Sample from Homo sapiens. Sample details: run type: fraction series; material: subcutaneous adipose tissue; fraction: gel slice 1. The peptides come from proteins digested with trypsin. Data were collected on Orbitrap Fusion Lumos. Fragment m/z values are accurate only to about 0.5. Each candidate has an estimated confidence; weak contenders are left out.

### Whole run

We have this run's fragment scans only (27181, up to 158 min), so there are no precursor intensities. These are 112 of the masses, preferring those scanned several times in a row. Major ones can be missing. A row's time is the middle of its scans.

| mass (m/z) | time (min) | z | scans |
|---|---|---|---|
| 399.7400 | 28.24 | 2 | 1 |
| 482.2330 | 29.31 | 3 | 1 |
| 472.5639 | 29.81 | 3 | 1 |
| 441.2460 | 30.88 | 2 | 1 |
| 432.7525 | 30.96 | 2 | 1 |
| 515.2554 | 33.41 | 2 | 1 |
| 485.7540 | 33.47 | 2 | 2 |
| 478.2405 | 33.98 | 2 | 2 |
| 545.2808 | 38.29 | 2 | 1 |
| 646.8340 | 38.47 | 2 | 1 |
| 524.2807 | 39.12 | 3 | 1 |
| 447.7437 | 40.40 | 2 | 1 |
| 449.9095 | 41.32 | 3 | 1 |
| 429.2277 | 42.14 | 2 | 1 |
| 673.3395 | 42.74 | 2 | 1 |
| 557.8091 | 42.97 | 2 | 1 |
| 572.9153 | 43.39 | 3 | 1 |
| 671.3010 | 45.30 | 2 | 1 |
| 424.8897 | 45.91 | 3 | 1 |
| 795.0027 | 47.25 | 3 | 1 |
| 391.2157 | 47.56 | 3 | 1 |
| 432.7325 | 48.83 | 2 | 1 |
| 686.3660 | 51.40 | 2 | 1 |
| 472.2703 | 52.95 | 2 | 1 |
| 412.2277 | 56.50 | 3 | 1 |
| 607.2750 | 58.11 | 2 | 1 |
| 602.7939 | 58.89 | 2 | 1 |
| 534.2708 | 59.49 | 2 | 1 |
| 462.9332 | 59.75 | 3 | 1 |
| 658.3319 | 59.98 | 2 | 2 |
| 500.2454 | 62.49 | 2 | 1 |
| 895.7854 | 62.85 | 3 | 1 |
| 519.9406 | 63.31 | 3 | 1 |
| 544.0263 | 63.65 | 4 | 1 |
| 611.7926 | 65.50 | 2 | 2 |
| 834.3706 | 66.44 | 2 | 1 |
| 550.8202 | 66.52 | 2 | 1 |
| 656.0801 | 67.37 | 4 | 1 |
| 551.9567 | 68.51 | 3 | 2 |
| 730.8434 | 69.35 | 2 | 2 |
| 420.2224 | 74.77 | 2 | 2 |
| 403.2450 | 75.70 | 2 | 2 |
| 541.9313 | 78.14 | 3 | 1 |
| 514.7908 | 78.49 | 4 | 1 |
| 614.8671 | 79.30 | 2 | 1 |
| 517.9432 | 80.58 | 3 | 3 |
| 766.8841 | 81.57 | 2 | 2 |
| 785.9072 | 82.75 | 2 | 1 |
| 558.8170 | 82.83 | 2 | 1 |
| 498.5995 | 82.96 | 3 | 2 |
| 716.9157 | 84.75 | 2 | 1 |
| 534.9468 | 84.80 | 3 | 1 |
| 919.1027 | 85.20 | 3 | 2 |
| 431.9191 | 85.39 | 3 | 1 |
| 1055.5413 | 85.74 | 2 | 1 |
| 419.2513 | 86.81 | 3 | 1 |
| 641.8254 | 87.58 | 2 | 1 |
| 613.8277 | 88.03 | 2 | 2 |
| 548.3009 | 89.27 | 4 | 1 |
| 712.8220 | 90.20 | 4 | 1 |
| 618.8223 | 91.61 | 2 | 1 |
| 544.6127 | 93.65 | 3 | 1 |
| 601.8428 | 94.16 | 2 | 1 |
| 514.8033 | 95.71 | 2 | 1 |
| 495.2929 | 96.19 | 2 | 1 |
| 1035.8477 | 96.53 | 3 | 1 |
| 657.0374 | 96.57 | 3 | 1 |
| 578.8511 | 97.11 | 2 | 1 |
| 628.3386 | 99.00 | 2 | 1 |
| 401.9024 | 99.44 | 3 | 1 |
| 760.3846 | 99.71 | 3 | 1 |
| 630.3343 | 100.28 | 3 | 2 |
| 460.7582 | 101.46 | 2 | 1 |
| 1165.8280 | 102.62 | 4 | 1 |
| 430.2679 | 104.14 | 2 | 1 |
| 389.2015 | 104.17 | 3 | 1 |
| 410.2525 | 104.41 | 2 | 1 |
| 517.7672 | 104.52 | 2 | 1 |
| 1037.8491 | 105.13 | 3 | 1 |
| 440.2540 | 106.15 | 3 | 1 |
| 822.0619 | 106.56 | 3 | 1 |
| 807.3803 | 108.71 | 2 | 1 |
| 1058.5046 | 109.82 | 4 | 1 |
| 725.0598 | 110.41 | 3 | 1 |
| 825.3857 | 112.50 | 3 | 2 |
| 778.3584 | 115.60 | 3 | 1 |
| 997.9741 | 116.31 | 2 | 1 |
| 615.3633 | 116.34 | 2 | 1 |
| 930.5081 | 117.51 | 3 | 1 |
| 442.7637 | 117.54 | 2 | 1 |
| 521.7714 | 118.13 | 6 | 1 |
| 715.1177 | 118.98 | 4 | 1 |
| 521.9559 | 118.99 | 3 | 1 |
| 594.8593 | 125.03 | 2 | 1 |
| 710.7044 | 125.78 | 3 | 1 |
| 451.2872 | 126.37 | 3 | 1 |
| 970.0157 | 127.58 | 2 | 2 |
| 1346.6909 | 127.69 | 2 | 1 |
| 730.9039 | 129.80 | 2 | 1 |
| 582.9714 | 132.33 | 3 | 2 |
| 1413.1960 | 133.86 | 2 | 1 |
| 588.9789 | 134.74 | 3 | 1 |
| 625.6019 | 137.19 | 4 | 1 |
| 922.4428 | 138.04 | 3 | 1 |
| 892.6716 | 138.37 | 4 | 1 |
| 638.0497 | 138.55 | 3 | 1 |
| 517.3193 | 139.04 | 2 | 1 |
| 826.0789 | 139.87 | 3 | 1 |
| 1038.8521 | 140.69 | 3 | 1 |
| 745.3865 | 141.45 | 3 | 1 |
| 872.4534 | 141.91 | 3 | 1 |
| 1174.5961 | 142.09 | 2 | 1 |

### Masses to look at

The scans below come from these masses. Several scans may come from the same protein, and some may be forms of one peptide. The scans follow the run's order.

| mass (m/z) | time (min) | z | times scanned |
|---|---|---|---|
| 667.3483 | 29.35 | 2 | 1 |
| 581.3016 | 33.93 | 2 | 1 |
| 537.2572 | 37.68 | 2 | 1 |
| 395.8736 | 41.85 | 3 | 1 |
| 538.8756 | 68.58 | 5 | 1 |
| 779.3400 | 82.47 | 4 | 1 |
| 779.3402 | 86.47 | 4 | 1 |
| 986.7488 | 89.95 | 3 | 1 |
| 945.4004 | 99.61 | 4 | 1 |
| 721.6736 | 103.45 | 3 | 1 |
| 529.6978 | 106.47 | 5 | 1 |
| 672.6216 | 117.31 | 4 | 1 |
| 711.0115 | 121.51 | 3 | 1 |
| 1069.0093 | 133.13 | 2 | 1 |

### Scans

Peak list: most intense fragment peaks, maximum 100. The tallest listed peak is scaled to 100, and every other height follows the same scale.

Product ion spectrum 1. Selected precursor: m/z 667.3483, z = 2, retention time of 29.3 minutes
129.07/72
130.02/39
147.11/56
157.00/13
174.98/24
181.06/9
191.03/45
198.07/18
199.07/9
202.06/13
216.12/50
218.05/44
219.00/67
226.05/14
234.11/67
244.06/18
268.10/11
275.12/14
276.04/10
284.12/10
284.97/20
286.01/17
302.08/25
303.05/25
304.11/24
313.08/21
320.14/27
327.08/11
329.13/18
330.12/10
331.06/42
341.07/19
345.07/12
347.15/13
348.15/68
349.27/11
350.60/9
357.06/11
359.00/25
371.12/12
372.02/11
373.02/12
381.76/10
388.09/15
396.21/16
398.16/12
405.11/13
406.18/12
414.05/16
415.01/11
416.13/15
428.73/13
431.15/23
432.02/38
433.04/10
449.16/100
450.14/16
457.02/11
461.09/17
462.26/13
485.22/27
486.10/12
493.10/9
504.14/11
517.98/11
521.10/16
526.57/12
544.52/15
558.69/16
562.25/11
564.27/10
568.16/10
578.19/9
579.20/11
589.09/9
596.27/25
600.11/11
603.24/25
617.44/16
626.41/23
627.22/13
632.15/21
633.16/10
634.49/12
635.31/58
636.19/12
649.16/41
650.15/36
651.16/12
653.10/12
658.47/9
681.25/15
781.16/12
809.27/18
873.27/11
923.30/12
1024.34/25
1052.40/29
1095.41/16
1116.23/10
Ranking:
1. RKAEM[+15.9949]LQNEAK	98%
Protein: Laminin subunit beta-1 (LAMB1, P07942)
Annotation: 147.11 [y_1+]; 218.05 [y_2+]; 347.15 [y_3+]; 461.09 [y_4+]; 284.97 [b_2+]; 485.22 [b_4+]; 632.15 [b_5+]; 873.27 [b_7+]; 268.10 [b_2-NH3+]; 129.07 [a_1+]; 658.47 [precursor-H2O++]; 486.10 [b_4+ 13C]; 633.16 [b_5+ 13C]

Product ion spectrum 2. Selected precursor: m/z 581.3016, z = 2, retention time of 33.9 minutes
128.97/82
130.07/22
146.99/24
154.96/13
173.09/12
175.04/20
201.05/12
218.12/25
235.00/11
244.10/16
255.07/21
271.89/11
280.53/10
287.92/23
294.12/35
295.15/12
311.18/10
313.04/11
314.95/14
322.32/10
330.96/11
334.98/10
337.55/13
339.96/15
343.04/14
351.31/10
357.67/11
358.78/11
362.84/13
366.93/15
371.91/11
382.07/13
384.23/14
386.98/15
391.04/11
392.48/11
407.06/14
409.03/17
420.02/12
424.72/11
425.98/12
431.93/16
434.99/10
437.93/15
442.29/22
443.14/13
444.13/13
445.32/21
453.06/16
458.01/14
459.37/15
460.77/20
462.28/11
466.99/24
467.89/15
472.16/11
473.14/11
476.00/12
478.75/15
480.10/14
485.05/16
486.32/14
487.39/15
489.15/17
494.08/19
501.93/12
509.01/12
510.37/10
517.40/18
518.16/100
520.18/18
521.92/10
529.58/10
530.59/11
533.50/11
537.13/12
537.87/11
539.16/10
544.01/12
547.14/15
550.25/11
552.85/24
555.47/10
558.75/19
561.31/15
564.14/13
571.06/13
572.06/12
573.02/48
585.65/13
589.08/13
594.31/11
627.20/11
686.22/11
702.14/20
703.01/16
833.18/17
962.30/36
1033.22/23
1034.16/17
Ranking:
1. KAEMLQNEAK	99%
Protein: Laminin subunit beta-1 (LAMB1, P07942)
Annotation: 146.99 [y_1+]; 218.12 [y_2+]; 589.08 [y_5+]; 702.14 [y_6+]; 833.18 [y_7+]; 962.30 [y_8+]; 1033.22 [y_9+]; 573.02 [b_5+]; 128.97 [y_1-H2O+]; 431.93 [a_4+]; 1034.16 [y_9+ 13C]

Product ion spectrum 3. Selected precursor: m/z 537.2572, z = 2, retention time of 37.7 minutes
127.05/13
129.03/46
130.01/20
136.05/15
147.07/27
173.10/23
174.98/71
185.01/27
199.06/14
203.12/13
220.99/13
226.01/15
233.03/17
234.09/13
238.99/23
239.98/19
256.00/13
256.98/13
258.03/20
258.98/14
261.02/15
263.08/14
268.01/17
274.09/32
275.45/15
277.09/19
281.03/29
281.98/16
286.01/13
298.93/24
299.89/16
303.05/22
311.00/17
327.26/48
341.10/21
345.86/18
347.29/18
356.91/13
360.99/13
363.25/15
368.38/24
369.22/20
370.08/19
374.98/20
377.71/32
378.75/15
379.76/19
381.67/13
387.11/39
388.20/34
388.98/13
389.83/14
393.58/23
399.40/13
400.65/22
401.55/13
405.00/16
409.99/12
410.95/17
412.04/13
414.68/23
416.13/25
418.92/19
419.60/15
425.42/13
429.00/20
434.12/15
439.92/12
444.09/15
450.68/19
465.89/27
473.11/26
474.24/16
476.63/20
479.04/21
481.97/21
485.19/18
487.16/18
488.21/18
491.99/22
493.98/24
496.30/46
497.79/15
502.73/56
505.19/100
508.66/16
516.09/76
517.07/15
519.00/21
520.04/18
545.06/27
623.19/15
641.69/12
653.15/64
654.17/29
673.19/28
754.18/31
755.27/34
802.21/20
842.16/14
Ranking:
1. GDM[+15.9949]THELVR	99%
Protein: Tensin-1 (TNS1, Q9HBL0)
Annotation: 174.98 [y_1+]; 274.09 [y_2+]; 387.11 [y_3+]; 516.09 [y_4+]; 653.15 [y_5+]; 327.26 [y_5++]; 754.18 [y_6+]; 377.71 [y_6++]; 517.07 [y_4+ 13C]; 654.17 [y_5+ 13C]

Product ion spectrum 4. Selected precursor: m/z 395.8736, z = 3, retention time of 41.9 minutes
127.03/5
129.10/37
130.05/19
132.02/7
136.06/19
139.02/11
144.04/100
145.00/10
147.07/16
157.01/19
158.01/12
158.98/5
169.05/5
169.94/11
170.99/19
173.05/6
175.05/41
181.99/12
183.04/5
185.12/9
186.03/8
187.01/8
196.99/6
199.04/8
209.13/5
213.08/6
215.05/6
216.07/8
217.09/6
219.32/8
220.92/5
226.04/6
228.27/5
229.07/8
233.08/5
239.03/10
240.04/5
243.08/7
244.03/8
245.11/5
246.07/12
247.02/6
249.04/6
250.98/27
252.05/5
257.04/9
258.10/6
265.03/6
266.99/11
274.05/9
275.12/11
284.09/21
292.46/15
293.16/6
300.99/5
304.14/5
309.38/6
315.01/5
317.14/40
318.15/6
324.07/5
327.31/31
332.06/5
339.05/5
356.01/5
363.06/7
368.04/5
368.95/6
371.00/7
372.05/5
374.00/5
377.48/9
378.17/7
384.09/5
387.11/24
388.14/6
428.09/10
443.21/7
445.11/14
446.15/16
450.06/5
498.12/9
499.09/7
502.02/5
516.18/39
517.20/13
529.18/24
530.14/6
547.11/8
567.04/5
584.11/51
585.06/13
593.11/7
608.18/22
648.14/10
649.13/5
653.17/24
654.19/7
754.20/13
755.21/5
Relative to scan 3, this peptide measures about 112.10 Da heavier. Shared peaks include scan 3's y_1+, y_2+, y_3+, y_4+, y_5+, y_5++, y_6+ and y_6++.
Ranking:
1. KGDMTHELVR	99%
Protein: Tensin-1 (TNS1, Q9HBL0)
Annotation: 175.05 [y_1+]; 274.05 [y_2+]; 387.11 [y_3+]; 516.18 [y_4+]; 653.17 [y_5+]; 327.31 [y_5++]; 754.20 [y_6+]; 377.48 [y_6++]; 529.18 [y_9++]; 300.99 [b_3+]; 157.01 [y_1-H2O+]; 257.04 [y_2-NH3+]; 266.99 [b_5++ or b_7+++]; 388.14 [y_3+ 13C]; 517.20 [y_4+ 13C]; 654.19 [y_5+ 13C]; 755.21 [y_6+ 13C]

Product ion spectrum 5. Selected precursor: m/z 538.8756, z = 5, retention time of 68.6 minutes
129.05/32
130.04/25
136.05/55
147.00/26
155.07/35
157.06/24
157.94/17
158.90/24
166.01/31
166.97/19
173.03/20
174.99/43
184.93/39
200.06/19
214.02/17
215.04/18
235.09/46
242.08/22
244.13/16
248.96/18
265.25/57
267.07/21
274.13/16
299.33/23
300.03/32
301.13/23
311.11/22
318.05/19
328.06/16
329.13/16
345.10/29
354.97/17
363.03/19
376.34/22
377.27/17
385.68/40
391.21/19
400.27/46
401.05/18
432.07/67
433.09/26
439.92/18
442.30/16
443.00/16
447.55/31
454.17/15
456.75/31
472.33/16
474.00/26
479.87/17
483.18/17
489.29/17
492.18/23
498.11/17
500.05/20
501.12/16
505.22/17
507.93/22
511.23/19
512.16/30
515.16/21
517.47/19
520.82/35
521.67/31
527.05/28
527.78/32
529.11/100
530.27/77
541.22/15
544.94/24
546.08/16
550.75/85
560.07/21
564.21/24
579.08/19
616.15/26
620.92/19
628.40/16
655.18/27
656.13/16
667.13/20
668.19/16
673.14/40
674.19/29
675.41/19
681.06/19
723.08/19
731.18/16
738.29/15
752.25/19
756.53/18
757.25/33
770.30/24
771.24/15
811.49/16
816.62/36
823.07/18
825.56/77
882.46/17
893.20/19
Ranking:
1. HPGAHQGNLASGLHSNAIASPGSPSLGR	99%
Protein: Tensin-1 (TNS1, Q9HBL0)
Annotation: 174.99 [y_1+]; 345.10 [y_3+]; 432.07 [y_4+]; 529.11 [y_5+]; 265.25 [y_5++]; 616.15 [y_6+]; 673.14 [y_7+]; 770.30 [y_8+]; 385.68 [y_8++]; 235.09 [b_2+]; 363.03 [b_4+]; 500.05 [b_5+]; 400.27 [b_8++]; 456.75 [b_9++]; 492.18 [b_10++]; 825.56 [b_17++]; 550.75 [b_17+++]; 655.18 [y_7-H2O+]; 752.25 [y_8-H2O+]; 667.13 [b_7-H2O+]; 433.09 [y_4+ 13C]; 771.24 [y_8+ 13C]

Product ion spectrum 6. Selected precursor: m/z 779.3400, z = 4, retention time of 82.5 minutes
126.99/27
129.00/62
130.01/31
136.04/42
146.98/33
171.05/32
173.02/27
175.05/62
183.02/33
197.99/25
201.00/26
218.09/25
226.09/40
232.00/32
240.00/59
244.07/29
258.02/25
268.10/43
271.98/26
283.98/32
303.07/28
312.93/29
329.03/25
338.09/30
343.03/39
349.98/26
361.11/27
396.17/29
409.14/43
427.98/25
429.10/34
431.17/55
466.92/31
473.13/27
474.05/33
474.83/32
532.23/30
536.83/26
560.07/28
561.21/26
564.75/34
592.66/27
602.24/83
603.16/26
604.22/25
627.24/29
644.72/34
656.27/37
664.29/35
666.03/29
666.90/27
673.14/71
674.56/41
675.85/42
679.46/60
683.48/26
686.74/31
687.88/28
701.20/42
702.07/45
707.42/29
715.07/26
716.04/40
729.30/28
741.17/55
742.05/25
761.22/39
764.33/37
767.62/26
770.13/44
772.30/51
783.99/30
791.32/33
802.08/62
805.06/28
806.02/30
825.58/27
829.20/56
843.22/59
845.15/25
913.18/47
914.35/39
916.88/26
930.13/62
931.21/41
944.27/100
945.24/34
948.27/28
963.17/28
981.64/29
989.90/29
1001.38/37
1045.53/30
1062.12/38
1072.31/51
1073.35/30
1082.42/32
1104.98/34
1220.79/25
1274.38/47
Ranking:
1. RKQDDADQDM[+15.9949]MMAGM[+15.9949]ASQAAQEAEINAR	50%
2. RKQDDADQDMM[+15.9949]MAGM[+15.9949]ASQAAQEAEINAR	35%
Protein: Laminin subunit gamma-1 (LAMC1, P11047)
Annotation (top candidate): 175.05 [y_1+]; 473.13 [y_4+]; 602.24 [y_5+]; 673.14 [y_6+]; 802.08 [y_7+]; 930.13 [y_8+]; 1001.38 [y_9+]; 948.27 [y_18++]; 829.20 [b_7+]; 741.17 [b_12++]; 805.06 [b_14++]; 129.00 [a_1+]; 536.83 [b_9++ or y_10++]; 1072.31 [y_10+ or b_9+]; 603.16 [y_5+ 13C]; 931.21 [y_8+ 13C]

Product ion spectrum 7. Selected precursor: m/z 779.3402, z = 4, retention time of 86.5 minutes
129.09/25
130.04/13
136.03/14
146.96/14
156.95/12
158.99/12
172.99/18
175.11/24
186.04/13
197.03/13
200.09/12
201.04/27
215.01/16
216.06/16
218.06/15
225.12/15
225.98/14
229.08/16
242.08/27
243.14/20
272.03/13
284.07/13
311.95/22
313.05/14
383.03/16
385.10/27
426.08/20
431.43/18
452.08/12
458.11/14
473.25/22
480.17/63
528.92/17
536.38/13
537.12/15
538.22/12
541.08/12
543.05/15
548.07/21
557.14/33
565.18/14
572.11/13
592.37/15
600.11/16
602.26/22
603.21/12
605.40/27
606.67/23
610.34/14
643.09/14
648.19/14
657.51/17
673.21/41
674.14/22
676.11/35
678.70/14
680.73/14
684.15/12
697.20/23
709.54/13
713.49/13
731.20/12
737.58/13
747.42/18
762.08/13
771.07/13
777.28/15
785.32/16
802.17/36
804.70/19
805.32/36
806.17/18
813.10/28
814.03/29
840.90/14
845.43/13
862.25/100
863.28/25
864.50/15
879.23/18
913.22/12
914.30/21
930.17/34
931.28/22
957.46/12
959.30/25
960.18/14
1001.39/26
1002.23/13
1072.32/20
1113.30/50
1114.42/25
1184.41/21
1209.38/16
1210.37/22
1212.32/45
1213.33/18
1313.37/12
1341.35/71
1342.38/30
Ranking:
1. RKQDDADQDM[+15.9949]MMAGM[+15.9949]ASQAAQEAEINAR	55%
2. RKQDDADQDM[+15.9949]MM[+15.9949]AGMASQAAQEAEINAR	15%
3. RKQDDADQDM[+15.9949]M[+15.9949]MAGMASQAAQEAEINAR	10%
4. RKQDDADQDMM[+15.9949]MAGM[+15.9949]ASQAAQEAEINAR	10%
Protein: Laminin subunit gamma-1 (LAMC1, P11047)
Annotation (top candidate): 175.11 [y_1+]; 473.25 [y_4+]; 602.26 [y_5+]; 673.21 [y_6+]; 802.17 [y_7+]; 930.17 [y_8+]; 1001.39 [y_9+]; 643.09 [b_5+]; 610.34 [b_10++]; 676.11 [b_11++]; 805.32 [b_14++]; 914.30 [b_16++]; 156.95 [y_1-H2O+]; 697.20 [b_6-NH3+]; 1212.32 [b_22-H2O++]; 385.10 [a_3+]; 1072.32 [y_10+ or b_9+]; 674.14 [y_6+ 13C]; 931.28 [y_8+ 13C]; 1002.23 [y_9+ 13C]

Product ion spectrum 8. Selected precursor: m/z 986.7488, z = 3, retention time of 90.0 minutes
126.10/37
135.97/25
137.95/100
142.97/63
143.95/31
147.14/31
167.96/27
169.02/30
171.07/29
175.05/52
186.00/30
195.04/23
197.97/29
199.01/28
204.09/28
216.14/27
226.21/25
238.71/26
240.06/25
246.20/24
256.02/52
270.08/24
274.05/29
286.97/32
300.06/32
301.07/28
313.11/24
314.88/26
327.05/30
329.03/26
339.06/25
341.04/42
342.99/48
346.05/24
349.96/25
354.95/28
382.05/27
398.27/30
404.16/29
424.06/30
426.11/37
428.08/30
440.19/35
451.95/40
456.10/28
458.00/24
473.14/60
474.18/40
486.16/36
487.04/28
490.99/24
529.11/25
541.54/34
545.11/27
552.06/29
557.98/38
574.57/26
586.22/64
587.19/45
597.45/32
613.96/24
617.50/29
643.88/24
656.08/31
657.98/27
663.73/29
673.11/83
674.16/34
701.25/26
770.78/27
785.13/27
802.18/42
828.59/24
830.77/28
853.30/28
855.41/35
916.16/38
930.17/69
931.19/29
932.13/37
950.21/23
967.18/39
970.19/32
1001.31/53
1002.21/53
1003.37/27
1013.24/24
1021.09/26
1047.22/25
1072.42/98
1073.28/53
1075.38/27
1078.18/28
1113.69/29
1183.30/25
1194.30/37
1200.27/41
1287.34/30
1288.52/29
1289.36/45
Ranking:
1. KQDDADQDMM[+15.9949]MAGM[+15.9949]ASQAAQEAEINAR	45%
2. KQDDADQDMM[+15.9949]M[+15.9949]AGMASQAAQEAEINAR	30%
3. KQDDADQDM[+15.9949]MMAGM[+15.9949]ASQAAQEAEINAR	10%
4. KQDDADQDM[+15.9949]MM[+15.9949]AGMASQAAQEAEINAR	10%
Protein: Laminin subunit gamma-1 (LAMC1, P11047)
Annotation (top candidate): 175.05 [y_1+]; 246.20 [y_2+]; 473.14 [y_4+]; 802.18 [y_7+]; 930.17 [y_8+]; 1001.31 [y_9+]; 1072.42 [y_10+]; 1200.27 [y_11+]; 1287.34 [y_12+]; 557.98 [b_5+]; 916.16 [b_8+]; 1047.22 [b_9+]; 1194.30 [b_10+]; 597.45 [b_10++]; 456.10 [y_4-NH3+]; 785.13 [y_7-NH3+]; 1183.30 [y_11-NH3+]; 354.95 [b_3-NH3+]; 673.11 [y_6+ or b_6+]; 931.19 [y_8+ 13C]; 1073.28 [y_10+ 13C]; 1288.52 [y_12+ 13C]

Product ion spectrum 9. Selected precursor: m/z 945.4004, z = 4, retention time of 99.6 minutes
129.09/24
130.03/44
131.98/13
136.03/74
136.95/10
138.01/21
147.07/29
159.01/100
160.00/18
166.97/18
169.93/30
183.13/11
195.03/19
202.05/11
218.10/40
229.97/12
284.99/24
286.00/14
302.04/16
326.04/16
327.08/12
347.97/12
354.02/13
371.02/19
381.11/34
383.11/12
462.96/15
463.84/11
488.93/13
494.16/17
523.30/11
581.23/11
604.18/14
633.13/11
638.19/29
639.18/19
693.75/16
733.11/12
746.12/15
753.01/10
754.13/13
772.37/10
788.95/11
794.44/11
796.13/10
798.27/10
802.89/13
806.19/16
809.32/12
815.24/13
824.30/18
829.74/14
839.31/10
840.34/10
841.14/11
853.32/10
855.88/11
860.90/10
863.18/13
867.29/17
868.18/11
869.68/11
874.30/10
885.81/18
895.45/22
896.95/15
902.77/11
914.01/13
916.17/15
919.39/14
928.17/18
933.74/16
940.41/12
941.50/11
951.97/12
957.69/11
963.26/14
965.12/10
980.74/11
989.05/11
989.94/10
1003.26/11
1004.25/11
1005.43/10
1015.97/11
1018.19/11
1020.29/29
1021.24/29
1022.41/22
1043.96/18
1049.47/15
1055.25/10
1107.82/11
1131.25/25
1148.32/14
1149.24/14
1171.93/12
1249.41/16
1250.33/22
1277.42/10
Ranking:
1. WDSYDNFS[+79.9663]GHRDDGM[+15.9949]EEVVGHTQGPLDGSLYAK	30%
2. WDS[+79.9663]YDNFSGHRDDGM[+15.9949]EEVVGHTQGPLDGSLYAK	30%
3. WDSYDNFSGHRDDGM[+15.9949]EEVVGHT[+79.9663]QGPLDGSLYAK	10%
Protein: Tensin-1 (TNS1, Q9HBL0), if the peptide is right
Annotation (top candidate): 147.07 [y_1+]; 218.10 [y_2+]; 381.11 [y_3+]; 494.16 [y_4+]; 581.23 [y_5+]; 638.19 [y_6+]; 963.26 [y_9+]; 1249.41 [y_12+]; 885.81 [y_17++]; 302.04 [b_2+]; 928.17 [b_7+]; 940.41 [b_15++]; 130.03 [y_1-NH3+]; 371.02 [b_3-H2O+]; 1020.29 [y_10+ or b_17-H3PO4++]; 1148.32 [y_11+ or b_20-H3PO4++]; 136.03 [immonium Y]; 159.01 [immonium W]

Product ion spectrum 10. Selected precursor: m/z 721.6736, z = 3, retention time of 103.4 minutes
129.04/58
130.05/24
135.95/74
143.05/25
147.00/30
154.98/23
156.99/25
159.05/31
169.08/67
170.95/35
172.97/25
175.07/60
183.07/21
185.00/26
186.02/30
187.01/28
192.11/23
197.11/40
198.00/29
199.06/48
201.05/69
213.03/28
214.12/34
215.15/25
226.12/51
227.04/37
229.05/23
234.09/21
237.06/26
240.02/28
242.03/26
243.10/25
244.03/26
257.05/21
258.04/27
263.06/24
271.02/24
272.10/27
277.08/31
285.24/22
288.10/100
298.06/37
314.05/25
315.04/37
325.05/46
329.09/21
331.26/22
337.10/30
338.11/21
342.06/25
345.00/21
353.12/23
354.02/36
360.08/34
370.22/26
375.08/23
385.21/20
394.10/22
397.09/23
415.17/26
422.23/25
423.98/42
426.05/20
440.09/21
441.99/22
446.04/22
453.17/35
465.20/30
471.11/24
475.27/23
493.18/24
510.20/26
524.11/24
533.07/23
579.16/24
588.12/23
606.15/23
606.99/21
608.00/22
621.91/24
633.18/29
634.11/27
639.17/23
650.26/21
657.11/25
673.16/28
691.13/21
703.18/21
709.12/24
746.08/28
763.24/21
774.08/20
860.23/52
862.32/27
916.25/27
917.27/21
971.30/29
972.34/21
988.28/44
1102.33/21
Ranking:
1. M[+15.9949]EM[+15.9949]PSTPQQLQNLTEDIR	99%
Protein: Laminin subunit beta-1 (LAMB1, P07942)
Annotation: 175.07 [y_1+]; 288.10 [y_2+]; 633.18 [y_5+]; 860.23 [y_7+]; 988.28 [y_8+]; 277.08 [b_2+]; 423.98 [b_3+]; 608.00 [b_5+]; 588.12 [b_10++]; 156.99 [y_1-H2O+]; 691.13 [b_6-H2O+]; 916.25 [b_8-H2O+]; 709.12 [b_6+ or b_12++]

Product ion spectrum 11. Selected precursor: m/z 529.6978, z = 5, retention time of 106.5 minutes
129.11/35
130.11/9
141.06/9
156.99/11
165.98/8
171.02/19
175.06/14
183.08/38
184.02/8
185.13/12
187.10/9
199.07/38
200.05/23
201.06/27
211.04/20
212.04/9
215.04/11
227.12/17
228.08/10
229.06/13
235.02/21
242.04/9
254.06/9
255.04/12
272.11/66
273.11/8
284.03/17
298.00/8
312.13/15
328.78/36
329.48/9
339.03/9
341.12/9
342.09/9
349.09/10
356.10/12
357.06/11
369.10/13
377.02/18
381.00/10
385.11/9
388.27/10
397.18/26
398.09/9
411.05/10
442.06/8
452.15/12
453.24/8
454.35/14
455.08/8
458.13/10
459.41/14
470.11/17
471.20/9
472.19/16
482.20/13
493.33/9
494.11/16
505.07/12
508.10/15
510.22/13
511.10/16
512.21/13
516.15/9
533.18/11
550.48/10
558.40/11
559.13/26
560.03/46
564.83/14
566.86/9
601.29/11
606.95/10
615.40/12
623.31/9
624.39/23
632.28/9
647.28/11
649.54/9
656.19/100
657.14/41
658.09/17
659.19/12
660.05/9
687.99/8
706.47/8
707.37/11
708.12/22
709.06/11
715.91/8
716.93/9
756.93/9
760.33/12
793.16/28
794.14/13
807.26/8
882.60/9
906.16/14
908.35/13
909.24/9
Ranking:
1. TPLSALGLKPHNPADILLHPTGEPR	99%
Protein: Tensin-1 (TNS1, Q9HBL0)
Annotation: 175.06 [y_1+]; 272.11 [y_2+]; 458.13 [y_4+]; 559.13 [y_5+]; 656.19 [y_6+]; 328.78 [y_6++]; 882.60 [y_16++]; 199.07 [b_2+]; 312.13 [b_3+]; 470.11 [b_5+]; 558.40 [b_11++]; 615.40 [b_12++]; 254.06 [y_2-H2O+]; 255.04 [y_2-NH3+]; 452.15 [b_5-H2O+]; 171.02 [a_2+]; 284.03 [a_3+]; 657.14 [y_6+ 13C]

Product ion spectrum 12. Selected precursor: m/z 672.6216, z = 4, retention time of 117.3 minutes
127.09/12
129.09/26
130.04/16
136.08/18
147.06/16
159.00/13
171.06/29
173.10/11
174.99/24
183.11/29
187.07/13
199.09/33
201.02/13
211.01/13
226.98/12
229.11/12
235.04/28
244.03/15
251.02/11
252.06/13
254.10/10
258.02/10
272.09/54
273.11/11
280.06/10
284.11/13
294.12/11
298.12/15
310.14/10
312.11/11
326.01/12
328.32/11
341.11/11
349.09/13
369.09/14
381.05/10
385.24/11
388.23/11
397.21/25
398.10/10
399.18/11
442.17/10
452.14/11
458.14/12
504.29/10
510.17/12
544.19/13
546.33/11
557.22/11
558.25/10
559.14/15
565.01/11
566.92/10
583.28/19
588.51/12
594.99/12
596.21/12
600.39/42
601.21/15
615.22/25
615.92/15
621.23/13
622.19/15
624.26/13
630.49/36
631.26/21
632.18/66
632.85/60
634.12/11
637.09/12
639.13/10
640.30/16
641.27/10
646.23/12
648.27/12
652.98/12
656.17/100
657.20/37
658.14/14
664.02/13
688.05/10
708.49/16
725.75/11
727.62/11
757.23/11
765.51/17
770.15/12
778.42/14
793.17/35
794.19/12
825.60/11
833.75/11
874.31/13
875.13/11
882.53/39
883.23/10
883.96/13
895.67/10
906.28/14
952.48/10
Against scan 11, the neutral mass is about 43.00 Da heavier. Shared peaks include that scan's b_2+, b_3+, y_1+, y_2+, y_4+, y_5+, y_6+ and y_16++.
Ranking:
1. TPLSALGLK[+43.0058]PHNPADILLHPTGEPR	85%
Protein: Tensin-1 (TNS1, Q9HBL0)
Annotation: 174.99 [y_1+]; 272.09 [y_2+]; 458.14 [y_4+]; 559.14 [y_5+]; 656.17 [y_6+]; 793.17 [y_7+]; 906.28 [y_8+]; 708.49 [y_13++]; 765.51 [y_14++]; 882.53 [y_16++]; 199.09 [b_2+]; 312.11 [b_3+]; 399.18 [b_4+]; 583.28 [b_6+]; 640.30 [b_7+]; 778.42 [b_15++]; 294.12 [b_3-H2O+]; 171.06 [a_2+]; 284.11 [a_3+]; 657.20 [y_6+ 13C]; 794.19 [y_7+ 13C]

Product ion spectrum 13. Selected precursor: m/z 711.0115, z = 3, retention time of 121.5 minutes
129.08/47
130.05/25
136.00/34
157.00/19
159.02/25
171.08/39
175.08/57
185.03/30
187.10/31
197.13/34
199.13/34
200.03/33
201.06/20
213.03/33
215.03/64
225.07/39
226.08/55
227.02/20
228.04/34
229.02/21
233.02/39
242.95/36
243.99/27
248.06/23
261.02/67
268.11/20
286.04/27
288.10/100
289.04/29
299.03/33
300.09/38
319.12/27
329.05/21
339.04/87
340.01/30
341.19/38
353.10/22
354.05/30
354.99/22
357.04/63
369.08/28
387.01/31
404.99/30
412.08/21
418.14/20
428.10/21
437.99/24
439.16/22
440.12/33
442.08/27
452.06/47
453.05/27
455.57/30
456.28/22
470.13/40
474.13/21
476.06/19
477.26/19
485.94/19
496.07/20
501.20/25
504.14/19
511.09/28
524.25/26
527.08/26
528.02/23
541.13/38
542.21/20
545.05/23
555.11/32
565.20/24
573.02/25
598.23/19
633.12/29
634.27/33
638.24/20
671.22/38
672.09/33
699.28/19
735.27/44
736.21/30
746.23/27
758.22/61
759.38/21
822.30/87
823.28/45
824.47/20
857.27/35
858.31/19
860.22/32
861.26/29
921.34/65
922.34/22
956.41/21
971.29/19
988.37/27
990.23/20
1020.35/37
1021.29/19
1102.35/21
Against scan 10, the neutral mass is about 31.99 Da lighter. Recurring here: that scan's y_1+, y_2+, y_5+, y_7+ and y_8+.
Ranking:
1. MEMPSTPQQLQNLTEDIR	90%
Protein: Laminin subunit beta-1 (LAMB1, P07942)
Annotation: 175.08 [y_1+]; 288.10 [y_2+]; 633.12 [y_5+]; 860.22 [y_7+]; 988.37 [y_8+]; 822.30 [y_14++]; 261.02 [b_2+]; 157.00 [y_1-H2O+]; 233.02 [a_2+]; 746.23 [y_6+ or a_7+]

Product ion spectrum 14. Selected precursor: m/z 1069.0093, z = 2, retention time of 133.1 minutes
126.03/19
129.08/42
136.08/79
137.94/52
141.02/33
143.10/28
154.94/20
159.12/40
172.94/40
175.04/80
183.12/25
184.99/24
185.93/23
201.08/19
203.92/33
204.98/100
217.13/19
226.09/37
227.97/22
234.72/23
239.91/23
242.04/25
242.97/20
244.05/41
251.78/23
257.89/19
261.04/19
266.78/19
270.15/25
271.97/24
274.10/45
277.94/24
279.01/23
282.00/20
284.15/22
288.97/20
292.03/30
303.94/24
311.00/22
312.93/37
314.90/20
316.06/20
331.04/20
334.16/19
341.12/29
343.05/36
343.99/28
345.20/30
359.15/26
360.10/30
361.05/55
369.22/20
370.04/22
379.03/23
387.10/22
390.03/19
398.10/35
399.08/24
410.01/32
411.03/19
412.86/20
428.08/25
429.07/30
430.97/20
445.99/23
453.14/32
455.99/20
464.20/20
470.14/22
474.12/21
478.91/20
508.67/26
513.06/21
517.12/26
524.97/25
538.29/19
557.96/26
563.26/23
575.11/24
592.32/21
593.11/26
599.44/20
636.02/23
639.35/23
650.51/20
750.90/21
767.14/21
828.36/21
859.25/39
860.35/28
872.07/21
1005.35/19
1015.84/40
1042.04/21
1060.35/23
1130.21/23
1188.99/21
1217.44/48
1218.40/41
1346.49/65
Ranking:
1. M[+15.9949]GSSLVSIESAAESSFLSYR	90%
Protein: Macrophage mannose receptor 1 (MRC1, P22897)
Annotation: 175.04 [y_1+]; 538.29 [y_4+]; 859.25 [y_7+]; 1217.44 [y_11+]; 1346.49 [y_12+]; 204.98 [b_2+]; 292.03 [b_3+]; 379.03 [b_4+]; 361.05 [b_4-H2O+]; 474.12 [b_5-H2O+]; 563.26 [a_6+]; 136.08 [immonium Y]; 1218.40 [y_11+ 13C]

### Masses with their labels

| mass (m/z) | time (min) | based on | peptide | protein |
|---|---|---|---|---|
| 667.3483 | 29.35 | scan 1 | RKAEM[+15.9949]LQNEAK | LAMB1 |
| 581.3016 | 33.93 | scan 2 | KAEMLQNEAK | LAMB1 |
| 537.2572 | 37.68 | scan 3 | GDM[+15.9949]THELVR | TNS1 |
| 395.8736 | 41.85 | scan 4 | KGDMTHELVR | TNS1 |
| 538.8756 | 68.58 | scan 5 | HPGAHQGNLASGLHSNAIASPGSPSLGR | TNS1 |
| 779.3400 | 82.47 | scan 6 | RKQDDADQDM[+15.9949]MMAGM[+15.9949]ASQAAQEAEINAR (site uncertain) | LAMC1 |
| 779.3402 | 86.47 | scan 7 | RKQDDADQDM[+15.9949]MMAGM[+15.9949]ASQAAQEAEINAR (site uncertain) | LAMC1 |
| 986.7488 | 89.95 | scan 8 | KQDDADQDMM[+15.9949]MAGM[+15.9949]ASQAAQEAEINAR (site uncertain) | LAMC1 |
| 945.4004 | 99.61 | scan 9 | WDSYDNFS[+79.9663]GHRDDGM[+15.9949]EEVVGHTQGPLDGSLYAK (only a guess) | TNS1, if the peptide is right |
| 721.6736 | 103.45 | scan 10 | M[+15.9949]EM[+15.9949]PSTPQQLQNLTEDIR | LAMB1 |
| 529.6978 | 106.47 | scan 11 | TPLSALGLKPHNPADILLHPTGEPR | TNS1 |
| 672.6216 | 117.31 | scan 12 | TPLSALGLK[+43.0058]PHNPADILLHPTGEPR | TNS1 |
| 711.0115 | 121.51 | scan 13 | MEMPSTPQQLQNLTEDIR | LAMB1 |
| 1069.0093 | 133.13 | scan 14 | M[+15.9949]GSSLVSIESAAESSFLSYR | MRC1 |

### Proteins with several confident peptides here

- Scans 1, 2, 10 and 13: 3 peptides of Laminin subunit beta-1 (LAMB1, P07942). These scans cover residues 1531-1548 and 1717-1727 of its 1786 residues.
- Scans 3, 4, 5, 11 and 12: 4 peptides of Tensin-1 (TNS1, Q9HBL0). These scans cover residues 1103-1127, 1379-1406 and 1620-1629 of its 1839 residues. Scan 9 may belong here too.
- Scans 6, 7 and 8: 2 peptides of Laminin subunit gamma-1 (LAMC1, P11047). These scans cover residues 1477-1504 of its 1609 residues.